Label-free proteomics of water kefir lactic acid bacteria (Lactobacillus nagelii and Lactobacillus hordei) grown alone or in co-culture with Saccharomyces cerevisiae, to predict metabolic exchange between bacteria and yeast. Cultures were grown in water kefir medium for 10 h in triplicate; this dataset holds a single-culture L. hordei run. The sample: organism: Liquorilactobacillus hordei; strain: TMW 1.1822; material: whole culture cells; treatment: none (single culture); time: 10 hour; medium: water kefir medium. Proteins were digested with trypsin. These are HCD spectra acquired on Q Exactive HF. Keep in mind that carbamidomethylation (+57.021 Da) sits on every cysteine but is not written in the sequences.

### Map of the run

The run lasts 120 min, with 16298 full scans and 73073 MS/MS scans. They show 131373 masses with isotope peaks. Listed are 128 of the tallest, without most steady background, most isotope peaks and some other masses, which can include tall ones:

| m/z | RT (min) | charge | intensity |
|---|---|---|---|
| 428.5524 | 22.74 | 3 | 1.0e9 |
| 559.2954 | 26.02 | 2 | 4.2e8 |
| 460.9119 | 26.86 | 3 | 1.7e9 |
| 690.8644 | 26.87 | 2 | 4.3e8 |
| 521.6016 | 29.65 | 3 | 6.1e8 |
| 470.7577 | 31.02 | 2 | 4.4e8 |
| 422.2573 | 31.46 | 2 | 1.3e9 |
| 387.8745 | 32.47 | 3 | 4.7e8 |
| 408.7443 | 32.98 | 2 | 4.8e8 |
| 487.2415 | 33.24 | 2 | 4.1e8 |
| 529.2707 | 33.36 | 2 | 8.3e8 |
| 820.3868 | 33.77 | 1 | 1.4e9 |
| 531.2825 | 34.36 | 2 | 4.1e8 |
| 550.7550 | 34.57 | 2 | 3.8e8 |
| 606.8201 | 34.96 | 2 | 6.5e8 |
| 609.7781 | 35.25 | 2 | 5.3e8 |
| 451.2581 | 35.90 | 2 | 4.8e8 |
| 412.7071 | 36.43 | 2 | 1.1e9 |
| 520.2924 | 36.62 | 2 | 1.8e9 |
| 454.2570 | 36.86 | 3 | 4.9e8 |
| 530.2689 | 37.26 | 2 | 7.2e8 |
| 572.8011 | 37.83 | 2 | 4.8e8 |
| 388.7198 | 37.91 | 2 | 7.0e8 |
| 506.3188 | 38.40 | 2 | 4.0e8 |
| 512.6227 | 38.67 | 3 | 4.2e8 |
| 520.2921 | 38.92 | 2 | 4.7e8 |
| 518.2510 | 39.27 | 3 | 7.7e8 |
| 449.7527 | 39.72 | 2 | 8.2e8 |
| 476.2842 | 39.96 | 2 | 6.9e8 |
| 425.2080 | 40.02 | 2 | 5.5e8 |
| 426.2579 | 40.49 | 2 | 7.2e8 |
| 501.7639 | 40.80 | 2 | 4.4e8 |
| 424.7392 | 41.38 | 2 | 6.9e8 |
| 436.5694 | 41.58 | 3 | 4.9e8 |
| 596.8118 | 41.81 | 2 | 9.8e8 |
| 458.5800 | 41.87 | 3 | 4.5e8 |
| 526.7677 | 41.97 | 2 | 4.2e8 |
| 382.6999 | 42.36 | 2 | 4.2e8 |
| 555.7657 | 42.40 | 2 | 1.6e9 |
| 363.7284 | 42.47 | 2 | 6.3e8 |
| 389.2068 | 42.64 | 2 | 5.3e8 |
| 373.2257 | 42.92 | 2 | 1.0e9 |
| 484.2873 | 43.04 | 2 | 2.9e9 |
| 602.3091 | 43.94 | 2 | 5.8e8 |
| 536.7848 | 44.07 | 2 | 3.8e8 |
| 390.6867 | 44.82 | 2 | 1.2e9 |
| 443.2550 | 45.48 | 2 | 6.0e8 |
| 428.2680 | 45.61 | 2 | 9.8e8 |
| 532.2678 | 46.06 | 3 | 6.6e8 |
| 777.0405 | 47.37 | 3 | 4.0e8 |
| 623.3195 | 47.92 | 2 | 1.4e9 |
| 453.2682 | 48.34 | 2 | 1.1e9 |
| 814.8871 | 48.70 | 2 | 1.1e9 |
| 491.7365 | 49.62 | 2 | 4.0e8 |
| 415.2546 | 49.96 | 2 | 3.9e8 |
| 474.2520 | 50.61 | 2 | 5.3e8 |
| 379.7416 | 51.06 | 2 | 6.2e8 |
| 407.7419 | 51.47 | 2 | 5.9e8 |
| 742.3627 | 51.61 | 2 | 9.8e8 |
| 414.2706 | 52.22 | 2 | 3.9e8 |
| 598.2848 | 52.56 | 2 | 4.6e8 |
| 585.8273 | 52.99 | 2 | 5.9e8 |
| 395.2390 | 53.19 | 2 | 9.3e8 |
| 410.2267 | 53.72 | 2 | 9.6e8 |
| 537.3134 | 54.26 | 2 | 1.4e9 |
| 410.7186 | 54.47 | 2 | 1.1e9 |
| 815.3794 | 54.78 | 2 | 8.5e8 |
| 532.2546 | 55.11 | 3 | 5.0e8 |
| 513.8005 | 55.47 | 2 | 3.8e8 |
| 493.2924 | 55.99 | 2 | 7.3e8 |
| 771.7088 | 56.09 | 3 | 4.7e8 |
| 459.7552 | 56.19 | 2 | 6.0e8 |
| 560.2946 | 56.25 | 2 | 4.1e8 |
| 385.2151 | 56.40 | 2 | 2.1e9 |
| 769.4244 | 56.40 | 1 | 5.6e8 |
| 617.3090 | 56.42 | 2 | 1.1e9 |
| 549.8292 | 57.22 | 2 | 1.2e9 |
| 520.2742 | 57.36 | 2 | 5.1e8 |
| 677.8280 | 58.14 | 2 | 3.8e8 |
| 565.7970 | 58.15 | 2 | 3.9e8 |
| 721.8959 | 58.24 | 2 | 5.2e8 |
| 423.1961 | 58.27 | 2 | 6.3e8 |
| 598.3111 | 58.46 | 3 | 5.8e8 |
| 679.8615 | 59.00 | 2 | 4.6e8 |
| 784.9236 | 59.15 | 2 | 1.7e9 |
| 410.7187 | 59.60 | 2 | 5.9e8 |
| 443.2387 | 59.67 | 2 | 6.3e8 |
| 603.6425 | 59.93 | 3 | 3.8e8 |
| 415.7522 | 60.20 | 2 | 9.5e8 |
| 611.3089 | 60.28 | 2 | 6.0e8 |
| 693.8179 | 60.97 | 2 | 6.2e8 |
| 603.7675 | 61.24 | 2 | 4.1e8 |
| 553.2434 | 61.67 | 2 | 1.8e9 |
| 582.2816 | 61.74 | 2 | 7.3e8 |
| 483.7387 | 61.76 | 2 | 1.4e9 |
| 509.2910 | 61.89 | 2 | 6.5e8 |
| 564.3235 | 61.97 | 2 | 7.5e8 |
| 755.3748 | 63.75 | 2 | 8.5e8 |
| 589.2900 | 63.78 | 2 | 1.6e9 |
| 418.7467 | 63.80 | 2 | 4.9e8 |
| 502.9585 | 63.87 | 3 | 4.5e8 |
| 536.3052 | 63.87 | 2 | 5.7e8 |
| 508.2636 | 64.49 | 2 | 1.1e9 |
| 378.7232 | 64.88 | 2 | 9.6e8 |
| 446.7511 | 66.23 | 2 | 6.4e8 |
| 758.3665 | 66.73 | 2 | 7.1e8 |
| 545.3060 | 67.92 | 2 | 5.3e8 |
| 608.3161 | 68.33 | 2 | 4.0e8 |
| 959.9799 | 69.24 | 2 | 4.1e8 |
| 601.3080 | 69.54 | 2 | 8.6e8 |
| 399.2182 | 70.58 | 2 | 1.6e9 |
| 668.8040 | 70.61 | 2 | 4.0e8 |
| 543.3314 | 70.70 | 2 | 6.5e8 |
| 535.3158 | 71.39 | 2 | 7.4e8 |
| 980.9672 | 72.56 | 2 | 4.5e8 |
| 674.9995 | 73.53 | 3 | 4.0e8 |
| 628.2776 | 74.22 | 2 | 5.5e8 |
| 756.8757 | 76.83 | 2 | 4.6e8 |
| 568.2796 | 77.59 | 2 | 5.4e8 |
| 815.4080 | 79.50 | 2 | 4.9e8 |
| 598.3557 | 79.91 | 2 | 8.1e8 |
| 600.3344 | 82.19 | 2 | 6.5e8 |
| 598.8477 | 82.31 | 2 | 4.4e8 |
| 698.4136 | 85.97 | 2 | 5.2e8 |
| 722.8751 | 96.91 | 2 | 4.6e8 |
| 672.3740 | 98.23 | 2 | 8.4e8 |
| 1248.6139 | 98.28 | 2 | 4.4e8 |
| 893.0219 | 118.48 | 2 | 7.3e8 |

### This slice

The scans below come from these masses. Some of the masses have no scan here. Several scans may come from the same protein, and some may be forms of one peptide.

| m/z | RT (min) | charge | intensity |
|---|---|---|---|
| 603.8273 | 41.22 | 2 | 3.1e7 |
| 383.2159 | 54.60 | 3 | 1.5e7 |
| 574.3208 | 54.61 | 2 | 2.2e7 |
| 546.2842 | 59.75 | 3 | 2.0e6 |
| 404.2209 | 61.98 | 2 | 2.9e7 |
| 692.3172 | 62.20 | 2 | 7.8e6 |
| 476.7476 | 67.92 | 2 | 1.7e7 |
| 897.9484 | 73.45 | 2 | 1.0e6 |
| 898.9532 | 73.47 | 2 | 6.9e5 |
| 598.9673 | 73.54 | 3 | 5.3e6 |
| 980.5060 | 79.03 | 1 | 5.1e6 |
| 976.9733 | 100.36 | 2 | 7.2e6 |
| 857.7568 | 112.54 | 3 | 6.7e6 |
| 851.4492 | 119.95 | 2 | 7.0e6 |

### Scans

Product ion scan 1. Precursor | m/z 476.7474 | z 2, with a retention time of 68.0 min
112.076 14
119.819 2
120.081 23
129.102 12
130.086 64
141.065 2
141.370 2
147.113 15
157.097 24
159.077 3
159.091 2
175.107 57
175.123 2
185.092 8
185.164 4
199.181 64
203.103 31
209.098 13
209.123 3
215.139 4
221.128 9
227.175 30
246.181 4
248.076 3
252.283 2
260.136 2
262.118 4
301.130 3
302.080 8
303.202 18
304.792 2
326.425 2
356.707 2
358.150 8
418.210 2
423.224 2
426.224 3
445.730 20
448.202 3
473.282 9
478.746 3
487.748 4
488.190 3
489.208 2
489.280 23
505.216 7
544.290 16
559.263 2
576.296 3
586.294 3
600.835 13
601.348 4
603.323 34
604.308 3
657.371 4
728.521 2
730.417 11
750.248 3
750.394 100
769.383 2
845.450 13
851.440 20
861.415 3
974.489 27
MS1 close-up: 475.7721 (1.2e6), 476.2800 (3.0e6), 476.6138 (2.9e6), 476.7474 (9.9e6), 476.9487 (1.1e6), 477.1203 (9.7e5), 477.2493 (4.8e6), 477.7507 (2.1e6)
Labelled peaks: imm. F = 120.08 | y1-H2O = 129.10 | y1-NH3 = 130.09 | y1 = 147.11 | internal GV = 157.10 | imm. W = 159.09 | a2 = 175.11 | b2-H2O = 185.09 | b2 = 203.10 | y2 = 246.18 | internal FN = 262.12 | internal NW = 301.13 | y3 = 303.20 | internal NWG = 358.15 | y7++ = 426.22 | y4 = 489.28 | internal FNWG = 505.22 | y5-NH3 = 586.29 | y5 = 603.32 | y6 = 750.39 | y7 = 851.44
Putative IDs:
- TTFNWGVK [99%]
Source protein: Methionine--tRNA ligase (metG, A0A3Q8C8S7, Liquorilactobacillus hordei)
Further peaks fit a co-eluting peptide: ILIIEDEKNLAR, charge 3, m/z 476.28; its peaks: b2 = 227.18 | y4 = 473.28 | y6 = 730.42 | y7 = 845.45 | y8 = 974.49

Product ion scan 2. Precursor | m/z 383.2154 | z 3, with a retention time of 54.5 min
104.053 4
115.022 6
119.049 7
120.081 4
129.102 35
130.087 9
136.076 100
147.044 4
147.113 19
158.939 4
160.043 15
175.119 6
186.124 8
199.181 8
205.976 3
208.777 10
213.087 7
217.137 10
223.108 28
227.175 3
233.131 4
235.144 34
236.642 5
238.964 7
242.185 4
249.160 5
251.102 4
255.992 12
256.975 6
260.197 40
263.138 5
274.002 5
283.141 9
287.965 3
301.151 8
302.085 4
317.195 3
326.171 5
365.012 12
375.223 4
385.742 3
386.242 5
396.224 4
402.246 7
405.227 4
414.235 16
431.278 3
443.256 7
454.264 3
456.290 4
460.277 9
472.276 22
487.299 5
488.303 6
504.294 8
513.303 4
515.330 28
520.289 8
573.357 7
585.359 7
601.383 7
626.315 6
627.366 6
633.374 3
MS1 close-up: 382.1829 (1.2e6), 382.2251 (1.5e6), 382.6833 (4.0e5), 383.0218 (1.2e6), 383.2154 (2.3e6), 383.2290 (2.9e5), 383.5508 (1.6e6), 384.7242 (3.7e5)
Labelled peaks: y1-H2O = 129.10 | y1-NH3 = 130.09 | imm. Y = 136.08 | y1 = 147.11 | a2 = 235.14 | y4++ = 236.64 | y2-H2O = 242.19 | y2 = 260.20 | b2 = 263.14 | internal DGK = 301.15 | internal IPD = 326.17 | y3 = 375.22 | y7++ = 385.74 | internal DGKI = 414.24 | y8++ = 443.26 | y4-H2O = 454.26 | y4 = 472.28 | y5 = 585.36
Putative IDs:
- YVDGKIPDLK [99%]
Source protein: Methionine--tRNA ligase (metG, A0A3Q8C8S7, Liquorilactobacillus hordei)

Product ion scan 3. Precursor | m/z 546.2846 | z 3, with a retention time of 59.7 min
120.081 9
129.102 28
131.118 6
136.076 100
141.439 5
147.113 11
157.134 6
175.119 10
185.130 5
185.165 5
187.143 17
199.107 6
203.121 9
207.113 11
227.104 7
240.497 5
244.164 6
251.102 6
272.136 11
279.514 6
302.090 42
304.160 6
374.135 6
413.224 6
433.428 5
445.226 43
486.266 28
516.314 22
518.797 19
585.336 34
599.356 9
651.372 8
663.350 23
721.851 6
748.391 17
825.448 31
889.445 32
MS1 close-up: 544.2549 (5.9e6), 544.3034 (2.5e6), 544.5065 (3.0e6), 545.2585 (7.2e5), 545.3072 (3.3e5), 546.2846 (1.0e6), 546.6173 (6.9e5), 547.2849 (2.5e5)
Labelled peaks: imm. Y = 136.08 | y1 = 175.12 | b2-NH3 = 199.11 | internal PE = 227.10 | y2 = 304.16 | internal PEM[Oxidation] = 374.14 | y7-CH4SO++ = 413.22 | y7++ = 445.23 | b5 = 486.27 | y4 = 516.31 | b6 = 585.34 | y5 = 663.35 | y7-CH4SO = 825.45 | y7 = 889.45
Putative IDs:
- SKGNVVYPEM[Oxidation]LVER [99%]
Source protein: Methionine--tRNA ligase (metG, A0A3Q8C8S7, Liquorilactobacillus hordei)

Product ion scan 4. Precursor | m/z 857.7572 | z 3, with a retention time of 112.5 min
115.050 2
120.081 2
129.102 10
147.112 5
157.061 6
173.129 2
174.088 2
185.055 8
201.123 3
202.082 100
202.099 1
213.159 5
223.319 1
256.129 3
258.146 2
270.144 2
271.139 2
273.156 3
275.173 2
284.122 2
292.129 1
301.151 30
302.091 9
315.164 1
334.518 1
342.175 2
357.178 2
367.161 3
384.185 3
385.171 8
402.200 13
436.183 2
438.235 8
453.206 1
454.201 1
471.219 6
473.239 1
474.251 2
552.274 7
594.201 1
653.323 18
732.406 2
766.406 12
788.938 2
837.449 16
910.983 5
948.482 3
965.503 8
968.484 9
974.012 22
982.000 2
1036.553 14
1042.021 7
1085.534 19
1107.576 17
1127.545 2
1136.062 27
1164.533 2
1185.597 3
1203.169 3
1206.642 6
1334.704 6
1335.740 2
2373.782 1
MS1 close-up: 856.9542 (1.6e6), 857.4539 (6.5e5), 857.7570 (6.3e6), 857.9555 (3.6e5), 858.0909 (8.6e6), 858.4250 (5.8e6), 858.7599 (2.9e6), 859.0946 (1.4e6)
Labelled peaks: imm. F = 120.08 | y1-H2O = 129.10 | y1 = 147.11 | internal VT-CO = 173.13 | a2 = 174.09 | b2-NH3 = 185.06 | internal VT = 201.12 | b2 = 202.08 | y2-NH3 = 258.15 | internal AAQ = 271.14 | a3 = 273.16 | y2 = 275.17 | b3-NH3 = 284.12 | internal YQ = 292.13 | b3 = 301.15 | internal NVT = 315.16 | internal AAQA = 342.18 | b4-H2O = 384.19 | b4-NH3 = 385.17 | b4 = 402.20 | y3 = 438.24 | b5-H2O = 471.22 | y8-H2O++ = 474.25 | y4 = 552.27 | y5 = 653.32 | y13++ = 732.41 | y6 = 766.41 | y14++ = 788.94 | y7 = 837.45 | y16++ = 910.98 | y8-NH3 = 948.48 | y8 = 965.50 | y17++ = 968.48 | y9 = 1036.55 | y18++ = 1042.02 | y19++ = 1085.53 | y10 = 1107.58 | y20-NH3++ = 1127.55 | y20++ = 1136.06 | y21++ = 1185.60 | y11 = 1206.64
Putative IDs:
- SNVTSFDEDLEKVAAQAITNYQK [99%]
Source protein: Methionine--tRNA ligase (metG, A0A3Q8C8S7, Liquorilactobacillus hordei)

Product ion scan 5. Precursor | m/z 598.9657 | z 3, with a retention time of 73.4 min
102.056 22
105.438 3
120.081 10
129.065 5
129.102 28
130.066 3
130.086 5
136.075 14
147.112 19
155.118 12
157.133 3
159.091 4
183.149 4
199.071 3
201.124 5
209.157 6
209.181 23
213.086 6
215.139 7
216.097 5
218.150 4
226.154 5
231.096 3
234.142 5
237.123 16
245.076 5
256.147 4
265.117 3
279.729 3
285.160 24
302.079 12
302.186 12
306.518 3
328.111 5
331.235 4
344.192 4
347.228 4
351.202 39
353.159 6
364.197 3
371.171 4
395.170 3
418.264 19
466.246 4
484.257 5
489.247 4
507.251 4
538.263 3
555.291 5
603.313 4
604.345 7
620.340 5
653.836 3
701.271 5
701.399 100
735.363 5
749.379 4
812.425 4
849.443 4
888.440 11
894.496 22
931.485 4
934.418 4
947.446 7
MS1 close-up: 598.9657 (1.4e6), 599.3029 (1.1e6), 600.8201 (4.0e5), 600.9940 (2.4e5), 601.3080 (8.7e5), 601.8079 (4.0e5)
Labelled peaks: imm. E = 102.06 | y1-H2O = 129.10 | y1-NH3 = 130.09 | imm. Y = 136.08 | y1 = 147.11 | imm. W = 159.09 | b2-NH3 = 199.07 | y2-NH3 = 201.12 | internal ET-H2O = 213.09 | b2 = 216.10 | y2 = 218.15 | internal ET = 231.10 | internal DE = 245.08 | y3 = 331.24 | b3 = 344.19 | y6++ = 351.20 | internal PWS-H2O = 353.16 | internal PWS = 371.17 | y4 = 418.26 | y8++ = 466.25 | internal PWSL = 484.26 | b4-H2O = 489.25 | b4 = 507.25 | internal PWSLA = 555.29 | b5-NH3 = 603.31 | y5 = 604.35 | b5 = 620.34 | y6 = 701.40 | b6 = 735.36 | y7-H2O = 812.43 | y8 = 931.49 | b8-H2O = 947.45
Putative IDs:
- TNKYIDETEPWSLAK [99%]
Source protein: Methionine--tRNA ligase (metG, A0A3Q8C8S7, Liquorilactobacillus hordei)

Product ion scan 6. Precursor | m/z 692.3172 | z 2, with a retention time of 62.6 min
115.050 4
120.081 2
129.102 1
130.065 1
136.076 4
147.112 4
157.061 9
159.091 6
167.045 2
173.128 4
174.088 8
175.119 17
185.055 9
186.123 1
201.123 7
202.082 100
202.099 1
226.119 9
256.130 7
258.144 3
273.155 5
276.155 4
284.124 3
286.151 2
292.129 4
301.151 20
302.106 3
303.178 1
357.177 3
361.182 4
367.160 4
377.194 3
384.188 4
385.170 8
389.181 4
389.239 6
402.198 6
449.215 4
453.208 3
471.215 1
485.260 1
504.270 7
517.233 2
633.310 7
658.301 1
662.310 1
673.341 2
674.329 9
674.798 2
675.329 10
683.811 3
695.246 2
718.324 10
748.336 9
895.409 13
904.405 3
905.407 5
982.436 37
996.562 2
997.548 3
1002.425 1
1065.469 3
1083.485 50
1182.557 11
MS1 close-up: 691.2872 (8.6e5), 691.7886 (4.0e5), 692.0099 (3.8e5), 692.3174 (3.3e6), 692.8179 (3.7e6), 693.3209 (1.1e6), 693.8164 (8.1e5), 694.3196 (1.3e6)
Relative to scan 4, the neutral mass is about 1187.63 Da lighter. The peaks in common include that scan's b2, b3, b4 and y1.
Labelled peaks: imm. F = 120.08 | y1-H2O = 129.10 | y1 = 147.11 | internal VT-CO = 173.13 | a2 = 174.09 | b2-NH3 = 185.06 | internal VT = 201.12 | b2 = 202.08 | y2-H2O = 258.14 | a3 = 273.16 | y2 = 276.16 | b3-NH3 = 284.12 | b3 = 301.15 | b4-H2O = 384.19 | b4-NH3 = 385.17 | y3 = 389.24 | b4 = 402.20 | b5-H2O = 471.22 | y4 = 504.27 | y5 = 633.31 | parent-NH3++ = 683.81 | y6 = 748.34 | y7 = 895.41 | y8 = 982.44 | y9-H2O = 1065.47 | y9 = 1083.49 | y10 = 1182.56
Putative IDs:
- SNVTSFDEDLEK [99%]
Source protein: Methionine--tRNA ligase (metG, A0A3Q8C8S7, Liquorilactobacillus hordei)

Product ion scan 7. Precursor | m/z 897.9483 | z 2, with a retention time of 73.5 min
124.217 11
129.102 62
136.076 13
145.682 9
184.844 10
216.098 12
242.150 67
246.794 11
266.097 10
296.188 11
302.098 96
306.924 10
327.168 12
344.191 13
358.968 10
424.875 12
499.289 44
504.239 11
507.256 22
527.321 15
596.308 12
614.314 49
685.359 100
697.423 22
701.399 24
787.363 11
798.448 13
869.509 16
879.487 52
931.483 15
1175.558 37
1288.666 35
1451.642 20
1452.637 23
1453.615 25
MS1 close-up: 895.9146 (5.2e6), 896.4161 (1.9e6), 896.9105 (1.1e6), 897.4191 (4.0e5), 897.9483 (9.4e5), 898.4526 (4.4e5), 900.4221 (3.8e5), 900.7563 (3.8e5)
Same neutral mass as scan 5, in a different charge state and at about the same time. Recurring here: that scan's b2, b3, b4, y6 and y8.
Labelled peaks: y1-H2O = 129.10 | imm. Y = 136.08 | b2 = 216.10 | b3-NH3 = 327.17 | b3 = 344.19 | b4 = 507.26 | y6 = 701.40 | y8 = 931.48 | y10 = 1175.56
Putative IDs:
- TNKYIDETEPWSLAK [90%]
Source protein: Methionine--tRNA ligase (metG, A0A3Q8C8S7, Liquorilactobacillus hordei)

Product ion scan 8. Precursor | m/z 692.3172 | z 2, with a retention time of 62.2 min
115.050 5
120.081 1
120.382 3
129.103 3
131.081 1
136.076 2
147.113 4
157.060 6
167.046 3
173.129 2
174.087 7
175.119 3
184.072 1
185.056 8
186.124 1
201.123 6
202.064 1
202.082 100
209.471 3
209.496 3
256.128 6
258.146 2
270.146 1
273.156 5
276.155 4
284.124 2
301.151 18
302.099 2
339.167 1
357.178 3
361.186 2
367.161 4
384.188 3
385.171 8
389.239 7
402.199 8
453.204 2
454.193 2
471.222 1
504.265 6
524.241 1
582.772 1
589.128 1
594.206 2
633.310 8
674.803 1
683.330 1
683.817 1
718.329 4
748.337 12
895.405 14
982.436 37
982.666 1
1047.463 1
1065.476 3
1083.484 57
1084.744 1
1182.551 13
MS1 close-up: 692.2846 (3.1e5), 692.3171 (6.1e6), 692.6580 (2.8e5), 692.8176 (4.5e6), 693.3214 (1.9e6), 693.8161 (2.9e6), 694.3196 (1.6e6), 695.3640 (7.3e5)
The same precursor as scan 6 and at about the same time. Shared peaks include that scan's y3, y4, y5, y6, y7, y8, y9 and y10.
Labelled peaks: imm. F = 120.08 | y1-H2O = 129.10 | y1 = 147.11 | internal VT-CO = 173.13 | a2 = 174.09 | b2-H2O = 184.07 | b2-NH3 = 185.06 | internal VT = 201.12 | b2 = 202.08 | y2-H2O = 258.15 | a3 = 273.16 | y2 = 276.16 | b3-NH3 = 284.12 | b3 = 301.15 | b4-H2O = 384.19 | b4-NH3 = 385.17 | y3 = 389.24 | b4 = 402.20 | b5-H2O = 471.22 | y4 = 504.27 | y10-H2O++ = 582.77 | y5 = 633.31 | y6 = 748.34 | y7 = 895.41 | y8 = 982.44 | y9-H2O = 1065.48 | y9 = 1083.48 | y10 = 1182.55
Putative IDs:
- SNVTSFDEDLEK [99%]
Source protein: Methionine--tRNA ligase (metG, A0A3Q8C8S7, Liquorilactobacillus hordei)

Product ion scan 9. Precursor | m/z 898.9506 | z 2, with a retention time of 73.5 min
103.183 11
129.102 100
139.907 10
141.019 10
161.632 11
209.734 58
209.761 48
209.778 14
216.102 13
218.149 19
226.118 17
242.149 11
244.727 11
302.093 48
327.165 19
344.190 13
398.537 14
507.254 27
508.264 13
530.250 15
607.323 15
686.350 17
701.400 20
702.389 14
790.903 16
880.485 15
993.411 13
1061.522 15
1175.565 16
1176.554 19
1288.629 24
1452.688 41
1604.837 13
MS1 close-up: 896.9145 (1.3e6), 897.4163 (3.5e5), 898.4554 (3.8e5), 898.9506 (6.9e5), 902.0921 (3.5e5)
Labelled peaks: y1-H2O = 129.10 | b2 = 216.10 | y2 = 218.15 | b3-NH3 = 327.17 | b3 = 344.19 | b4 = 507.25 | y6 = 701.40 | y10 = 1175.57 | y11 = 1288.63
Putative IDs:
- TNKYIDETEPWSLAK as its M+2 isotope [90%]
Source protein: Methionine--tRNA ligase (metG, A0A3Q8C8S7, Liquorilactobacillus hordei)

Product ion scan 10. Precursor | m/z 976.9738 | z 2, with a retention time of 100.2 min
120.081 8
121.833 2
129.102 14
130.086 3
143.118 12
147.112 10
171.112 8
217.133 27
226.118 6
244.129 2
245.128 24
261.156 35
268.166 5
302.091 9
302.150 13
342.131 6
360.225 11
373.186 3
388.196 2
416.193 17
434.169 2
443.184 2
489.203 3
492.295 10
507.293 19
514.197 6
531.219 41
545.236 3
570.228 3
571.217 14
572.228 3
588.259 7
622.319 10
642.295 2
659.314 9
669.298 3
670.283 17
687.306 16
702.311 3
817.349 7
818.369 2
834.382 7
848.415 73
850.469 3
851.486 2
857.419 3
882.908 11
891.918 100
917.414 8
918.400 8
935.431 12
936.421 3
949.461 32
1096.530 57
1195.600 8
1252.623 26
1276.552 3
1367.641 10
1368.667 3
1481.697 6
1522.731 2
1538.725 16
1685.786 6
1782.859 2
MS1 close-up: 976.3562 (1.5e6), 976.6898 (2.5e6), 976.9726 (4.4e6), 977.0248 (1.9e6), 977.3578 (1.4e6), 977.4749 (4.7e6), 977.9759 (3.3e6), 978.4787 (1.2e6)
Labelled peaks: imm. F = 120.08 | y1-H2O = 129.10 | y1-NH3 = 130.09 | a2 = 143.12 | y1 = 147.11 | b2 = 171.11 | internal PF-CO = 217.13 | y2-NH3 = 244.13 | internal PF = 245.13 | y2 = 261.16 | b3 = 268.17 | internal PFG = 302.15 | internal PED = 342.13 | y3 = 360.23 | internal PFGN = 416.19 | internal FGND = 434.17 | y4 = 507.29 | internal PFGND = 531.22 | y5 = 622.32 | internal PEDFVN = 702.31 | y15-H2O++ = 834.38 | y7 = 848.42 | b9 = 857.42 | y16-H2O++ = 882.91 | y16++ = 891.92 | y8 = 949.46 | y9 = 1096.53 | y10 = 1195.60 | y11 = 1252.62 | y12 = 1367.64 | y13 = 1481.70 | y14 = 1538.73 | y15 = 1685.79 | y16 = 1782.86
Putative IDs:
- AVPFGNDGVFTPEDFVNK [99%]
Source protein: Methionine--tRNA ligase (metG, A0A3Q8C8S7, Liquorilactobacillus hordei)

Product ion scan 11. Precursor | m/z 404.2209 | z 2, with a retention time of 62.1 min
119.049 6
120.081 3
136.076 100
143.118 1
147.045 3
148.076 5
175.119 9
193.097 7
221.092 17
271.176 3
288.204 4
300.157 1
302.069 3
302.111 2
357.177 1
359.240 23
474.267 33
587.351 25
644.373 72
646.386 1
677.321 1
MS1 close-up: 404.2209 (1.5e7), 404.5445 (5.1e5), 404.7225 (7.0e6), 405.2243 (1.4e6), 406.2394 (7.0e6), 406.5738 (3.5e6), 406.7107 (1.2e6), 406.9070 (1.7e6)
Labelled peaks: imm. Y = 136.08 | y1 = 175.12 | a2 = 193.10 | b2 = 221.09 | y2-NH3 = 271.18 | y2 = 288.20 | internal LDA = 300.16 | internal GLDA = 357.18 | y3 = 359.24 | y4 = 474.27 | y5 = 587.35 | y6 = 644.37
Putative IDs:
- YGLDALR [99%]
Source protein: Methionine--tRNA ligase (metG, A0A3Q8C8S7, Liquorilactobacillus hordei)

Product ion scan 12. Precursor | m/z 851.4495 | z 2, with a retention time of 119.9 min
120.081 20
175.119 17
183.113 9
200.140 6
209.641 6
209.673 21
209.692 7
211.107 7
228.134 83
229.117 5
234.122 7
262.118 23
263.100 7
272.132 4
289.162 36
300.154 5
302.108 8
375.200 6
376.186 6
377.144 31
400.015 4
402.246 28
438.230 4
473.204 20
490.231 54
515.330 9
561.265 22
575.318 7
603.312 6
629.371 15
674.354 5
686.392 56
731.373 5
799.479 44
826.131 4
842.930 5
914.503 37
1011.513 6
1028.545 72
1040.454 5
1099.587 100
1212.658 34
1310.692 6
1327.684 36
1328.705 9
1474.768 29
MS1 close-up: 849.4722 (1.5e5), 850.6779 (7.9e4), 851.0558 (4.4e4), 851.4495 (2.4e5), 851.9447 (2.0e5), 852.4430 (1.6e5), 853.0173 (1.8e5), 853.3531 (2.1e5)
Labelled peaks: imm. F = 120.08 | y1 = 175.12 | a2 = 200.14 | b2-NH3 = 211.11 | b2 = 228.13 | internal DL = 229.12 | internal NF-CO = 234.12 | internal NF = 262.12 | internal FD = 263.10 | y2-NH3 = 272.13 | y2 = 289.16 | internal DLA = 300.15 | b3 = 375.20 | internal FDL = 376.19 | internal NFD = 377.14 | y3 = 402.25 | b4-NH3 = 473.20 | b4 = 490.23 | y4 = 515.33 | a5 = 575.32 | b5 = 603.31 | y5 = 629.37 | b6 = 674.35 | y6 = 686.39 | y7 = 799.48 | parent-NH3++ = 842.93 | y8 = 914.50 | y9-NH3 = 1011.51 | y9 = 1028.55 | y10 = 1099.59 | y11 = 1212.66 | y12 = 1327.68 | y13 = 1474.77
Putative IDs:
- INFDLANDLGNLLNR [99%]
Source protein: Methionine--tRNA ligase (metG, A0A3Q8C8S7, Liquorilactobacillus hordei)

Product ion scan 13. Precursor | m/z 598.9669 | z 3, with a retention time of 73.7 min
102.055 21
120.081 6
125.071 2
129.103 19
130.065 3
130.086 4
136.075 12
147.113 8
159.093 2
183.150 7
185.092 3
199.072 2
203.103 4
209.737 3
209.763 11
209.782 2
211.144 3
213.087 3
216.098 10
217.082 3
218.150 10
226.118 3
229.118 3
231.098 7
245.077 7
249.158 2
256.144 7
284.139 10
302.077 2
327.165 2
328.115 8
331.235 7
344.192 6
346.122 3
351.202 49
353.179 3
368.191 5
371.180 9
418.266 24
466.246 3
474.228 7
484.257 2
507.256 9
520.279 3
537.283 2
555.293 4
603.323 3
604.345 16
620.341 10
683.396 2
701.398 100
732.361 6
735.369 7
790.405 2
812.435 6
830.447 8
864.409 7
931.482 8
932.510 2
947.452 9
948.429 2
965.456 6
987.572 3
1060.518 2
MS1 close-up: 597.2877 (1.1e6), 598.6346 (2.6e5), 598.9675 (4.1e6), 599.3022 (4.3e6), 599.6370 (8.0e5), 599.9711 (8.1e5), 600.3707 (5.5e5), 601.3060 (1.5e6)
The same neutral mass as scan 7, in a different charge state and at about the same time. Recurring here: scan 7's b2, b3, b4, y6 and y8.
Labelled peaks: imm. E = 102.06 | y1-H2O = 129.10 | y1-NH3 = 130.09 | imm. Y = 136.08 | y1 = 147.11 | imm. W = 159.09 | b2-NH3 = 199.07 | internal ET-CO = 203.10 | internal ET-H2O = 213.09 | b2 = 216.10 | internal DE-CO = 217.08 | y2 = 218.15 | internal ID = 229.12 | internal ET = 231.10 | internal DE = 245.08 | internal PW-CO = 256.14 | internal PW = 284.14 | b3-NH3 = 327.17 | internal DET-H2O = 328.12 | y3 = 331.24 | b3 = 344.19 | internal DET = 346.12 | y6++ = 351.20 | b6++ = 368.19 | y4 = 418.27 | y8++ = 466.25 | b8-H2O++ = 474.23 | internal PWSL = 484.26 | b4 = 507.26 | internal KYID = 520.28 | internal PWSLA = 555.29 | y5 = 604.35 | b5 = 620.34 | y6 = 701.40 | b6 = 735.37 | y13++ = 790.41 | y7-H2O = 812.44 | y7 = 830.45 | b7 = 864.41 | y8 = 931.48 | b8-H2O = 947.45 | b8-NH3 = 948.43 | b8 = 965.46
Putative IDs:
- TNKYIDETEPWSLAK [99%]
Source protein: Methionine--tRNA ligase (metG, A0A3Q8C8S7, Liquorilactobacillus hordei)

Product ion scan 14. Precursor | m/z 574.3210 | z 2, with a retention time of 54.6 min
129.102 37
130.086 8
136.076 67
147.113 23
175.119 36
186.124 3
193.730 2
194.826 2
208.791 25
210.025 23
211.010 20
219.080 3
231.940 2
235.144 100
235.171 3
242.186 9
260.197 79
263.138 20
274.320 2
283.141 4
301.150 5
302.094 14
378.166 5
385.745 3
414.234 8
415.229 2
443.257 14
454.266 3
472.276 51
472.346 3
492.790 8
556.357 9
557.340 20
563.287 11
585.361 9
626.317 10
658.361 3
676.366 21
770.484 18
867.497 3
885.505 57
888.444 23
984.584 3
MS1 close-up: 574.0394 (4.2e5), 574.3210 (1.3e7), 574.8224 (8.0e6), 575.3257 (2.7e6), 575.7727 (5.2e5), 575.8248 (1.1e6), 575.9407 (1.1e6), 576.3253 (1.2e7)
The same neutral mass as scan 2, at another charge and at about the same time. Shared peaks include that scan's b2, y1, y2, y4, y5, y7++ and y8++.
Labelled peaks: y1-H2O = 129.10 | y1-NH3 = 130.09 | imm. Y = 136.08 | y1 = 147.11 | internal GK = 186.12 | a2 = 235.14 | y2-H2O = 242.19 | y2 = 260.20 | b2 = 263.14 | internal DGK = 301.15 | b3 = 378.17 | y7++ = 385.75 | internal DGKI = 414.23 | y8++ = 443.26 | y4-H2O = 454.27 | y4 = 472.28 | y9++ = 492.79 | b5 = 563.29 | y5 = 585.36 | b6-H2O = 658.36 | b6 = 676.37 | y7 = 770.48 | y8-H2O = 867.50 | y8 = 885.51 | b8 = 888.44 | y9 = 984.58
Putative IDs:
- YVDGKIPDLK [99%]
Source protein: Methionine--tRNA ligase (metG, A0A3Q8C8S7, Liquorilactobacillus hordei)

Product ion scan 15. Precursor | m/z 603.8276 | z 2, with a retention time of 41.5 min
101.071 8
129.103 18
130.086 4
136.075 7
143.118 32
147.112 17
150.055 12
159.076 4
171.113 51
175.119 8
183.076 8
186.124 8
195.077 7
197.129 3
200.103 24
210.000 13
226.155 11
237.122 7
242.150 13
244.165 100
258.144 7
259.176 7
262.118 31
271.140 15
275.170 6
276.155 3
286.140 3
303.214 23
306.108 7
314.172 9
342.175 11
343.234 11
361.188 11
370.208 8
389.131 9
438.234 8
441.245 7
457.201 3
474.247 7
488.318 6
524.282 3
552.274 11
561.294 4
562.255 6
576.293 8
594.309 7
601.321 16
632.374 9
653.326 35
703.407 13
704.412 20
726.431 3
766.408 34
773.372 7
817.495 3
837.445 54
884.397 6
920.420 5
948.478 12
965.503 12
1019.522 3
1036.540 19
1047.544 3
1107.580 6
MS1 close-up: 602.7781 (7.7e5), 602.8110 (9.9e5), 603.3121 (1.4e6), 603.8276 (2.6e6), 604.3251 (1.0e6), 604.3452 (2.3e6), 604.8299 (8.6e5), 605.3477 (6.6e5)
Against scan 4, the neutral mass is about 1364.61 Da lighter. Recurring here: scan 4's y3, y4, y5, y6, y7, y8, y9 and y10.
Labelled peaks: imm. Q = 101.07 | y1-H2O = 129.10 | y1-NH3 = 130.09 | imm. Y = 136.08 | a2 = 143.12 | y1 = 147.11 | b2 = 171.11 | internal AQ = 200.10 | b3 = 242.15 | y2-NH3 = 258.14 | internal AAQ = 271.14 | y2 = 275.17 | internal AAQA = 342.18 | b4 = 370.21 | y3 = 438.23 | b5 = 441.25 | y8-H2O++ = 474.25 | y4 = 552.27 | y5 = 653.33 | y6 = 766.41 | y7 = 837.45 | y8-NH3 = 948.48 | y8 = 965.50 | y9-NH3 = 1019.52 | y9 = 1036.54 | y10 = 1107.58
Putative IDs:
- VAAQAITNYQK [99%]
Source protein: Methionine--tRNA ligase (metG, A0A3Q8C8S7, Liquorilactobacillus hordei)

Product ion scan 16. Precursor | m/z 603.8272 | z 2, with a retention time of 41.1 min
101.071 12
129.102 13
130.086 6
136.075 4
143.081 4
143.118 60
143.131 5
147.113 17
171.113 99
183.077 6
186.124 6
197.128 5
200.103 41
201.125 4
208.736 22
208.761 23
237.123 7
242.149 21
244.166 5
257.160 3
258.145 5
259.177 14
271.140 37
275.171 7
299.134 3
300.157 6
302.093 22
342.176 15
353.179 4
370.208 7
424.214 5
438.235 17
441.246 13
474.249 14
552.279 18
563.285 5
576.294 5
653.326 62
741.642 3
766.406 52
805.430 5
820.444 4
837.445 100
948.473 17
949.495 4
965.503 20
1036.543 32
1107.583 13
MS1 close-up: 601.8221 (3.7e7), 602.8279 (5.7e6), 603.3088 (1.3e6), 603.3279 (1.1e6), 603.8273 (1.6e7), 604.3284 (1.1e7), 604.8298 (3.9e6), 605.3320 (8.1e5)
Same precursor as scan 15 and at about the same time. Shared peaks include that scan's y3, y4, y5, y6, y7, y8, y9 and y10.
Labelled peaks: imm. Q = 101.07 | y1-H2O = 129.10 | y1-NH3 = 130.09 | imm. Y = 136.08 | internal AA = 143.08 | a2 = 143.12 | y1 = 147.11 | b2 = 171.11 | internal AQ = 200.10 | b3 = 242.15 | y2-H2O = 257.16 | y2-NH3 = 258.15 | internal AAQ = 271.14 | y2 = 275.17 | internal AAQA = 342.18 | b4-NH3 = 353.18 | b4 = 370.21 | b5-NH3 = 424.21 | y3 = 438.24 | b5 = 441.25 | y8-H2O++ = 474.25 | y4 = 552.28 | y5 = 653.33 | y6 = 766.41 | y7 = 837.45 | y8-NH3 = 948.47 | y8 = 965.50 | y9 = 1036.54 | y10 = 1107.58
Putative IDs:
- VAAQAITNYQK [99%]
Source protein: Methionine--tRNA ligase (metG, A0A3Q8C8S7, Liquorilactobacillus hordei)

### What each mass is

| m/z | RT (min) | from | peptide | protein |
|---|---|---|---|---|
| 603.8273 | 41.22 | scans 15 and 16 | VAAQAITNYQK | metG |
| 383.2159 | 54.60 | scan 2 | YVDGKIPDLK | metG |
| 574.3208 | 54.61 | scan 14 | YVDGKIPDLK | metG |
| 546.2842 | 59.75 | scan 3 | SKGNVVYPEM[Oxidation]LVER | metG |
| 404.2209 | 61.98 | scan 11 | YGLDALR | metG |
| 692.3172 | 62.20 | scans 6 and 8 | SNVTSFDEDLEK | metG |
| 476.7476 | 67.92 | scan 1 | TTFNWGVK | metG |
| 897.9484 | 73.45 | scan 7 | TNKYIDETEPWSLAK | metG |
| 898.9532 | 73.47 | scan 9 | TNKYIDETEPWSLAK as its M+2 isotope | metG |
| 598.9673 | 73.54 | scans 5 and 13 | TNKYIDETEPWSLAK | metG |
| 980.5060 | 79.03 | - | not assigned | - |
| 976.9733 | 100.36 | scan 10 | AVPFGNDGVFTPEDFVNK | metG |
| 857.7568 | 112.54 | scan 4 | SNVTSFDEDLEKVAAQAITNYQK | metG |
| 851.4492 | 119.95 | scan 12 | INFDLANDLGNLLNR | metG |

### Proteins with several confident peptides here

- Scans 1, 2, 3, 4, 5, 6, 7, 8, 9, 10, 11, 12, 13, 14, 15 and 16: 10 peptides of Methionine--tRNA ligase (metG, A0A3Q8C8S7, Liquorilactobacillus hordei). These scans cover residues 219-226, 313-333, 339-371, 379-411 and 432-446 of its 682 residues.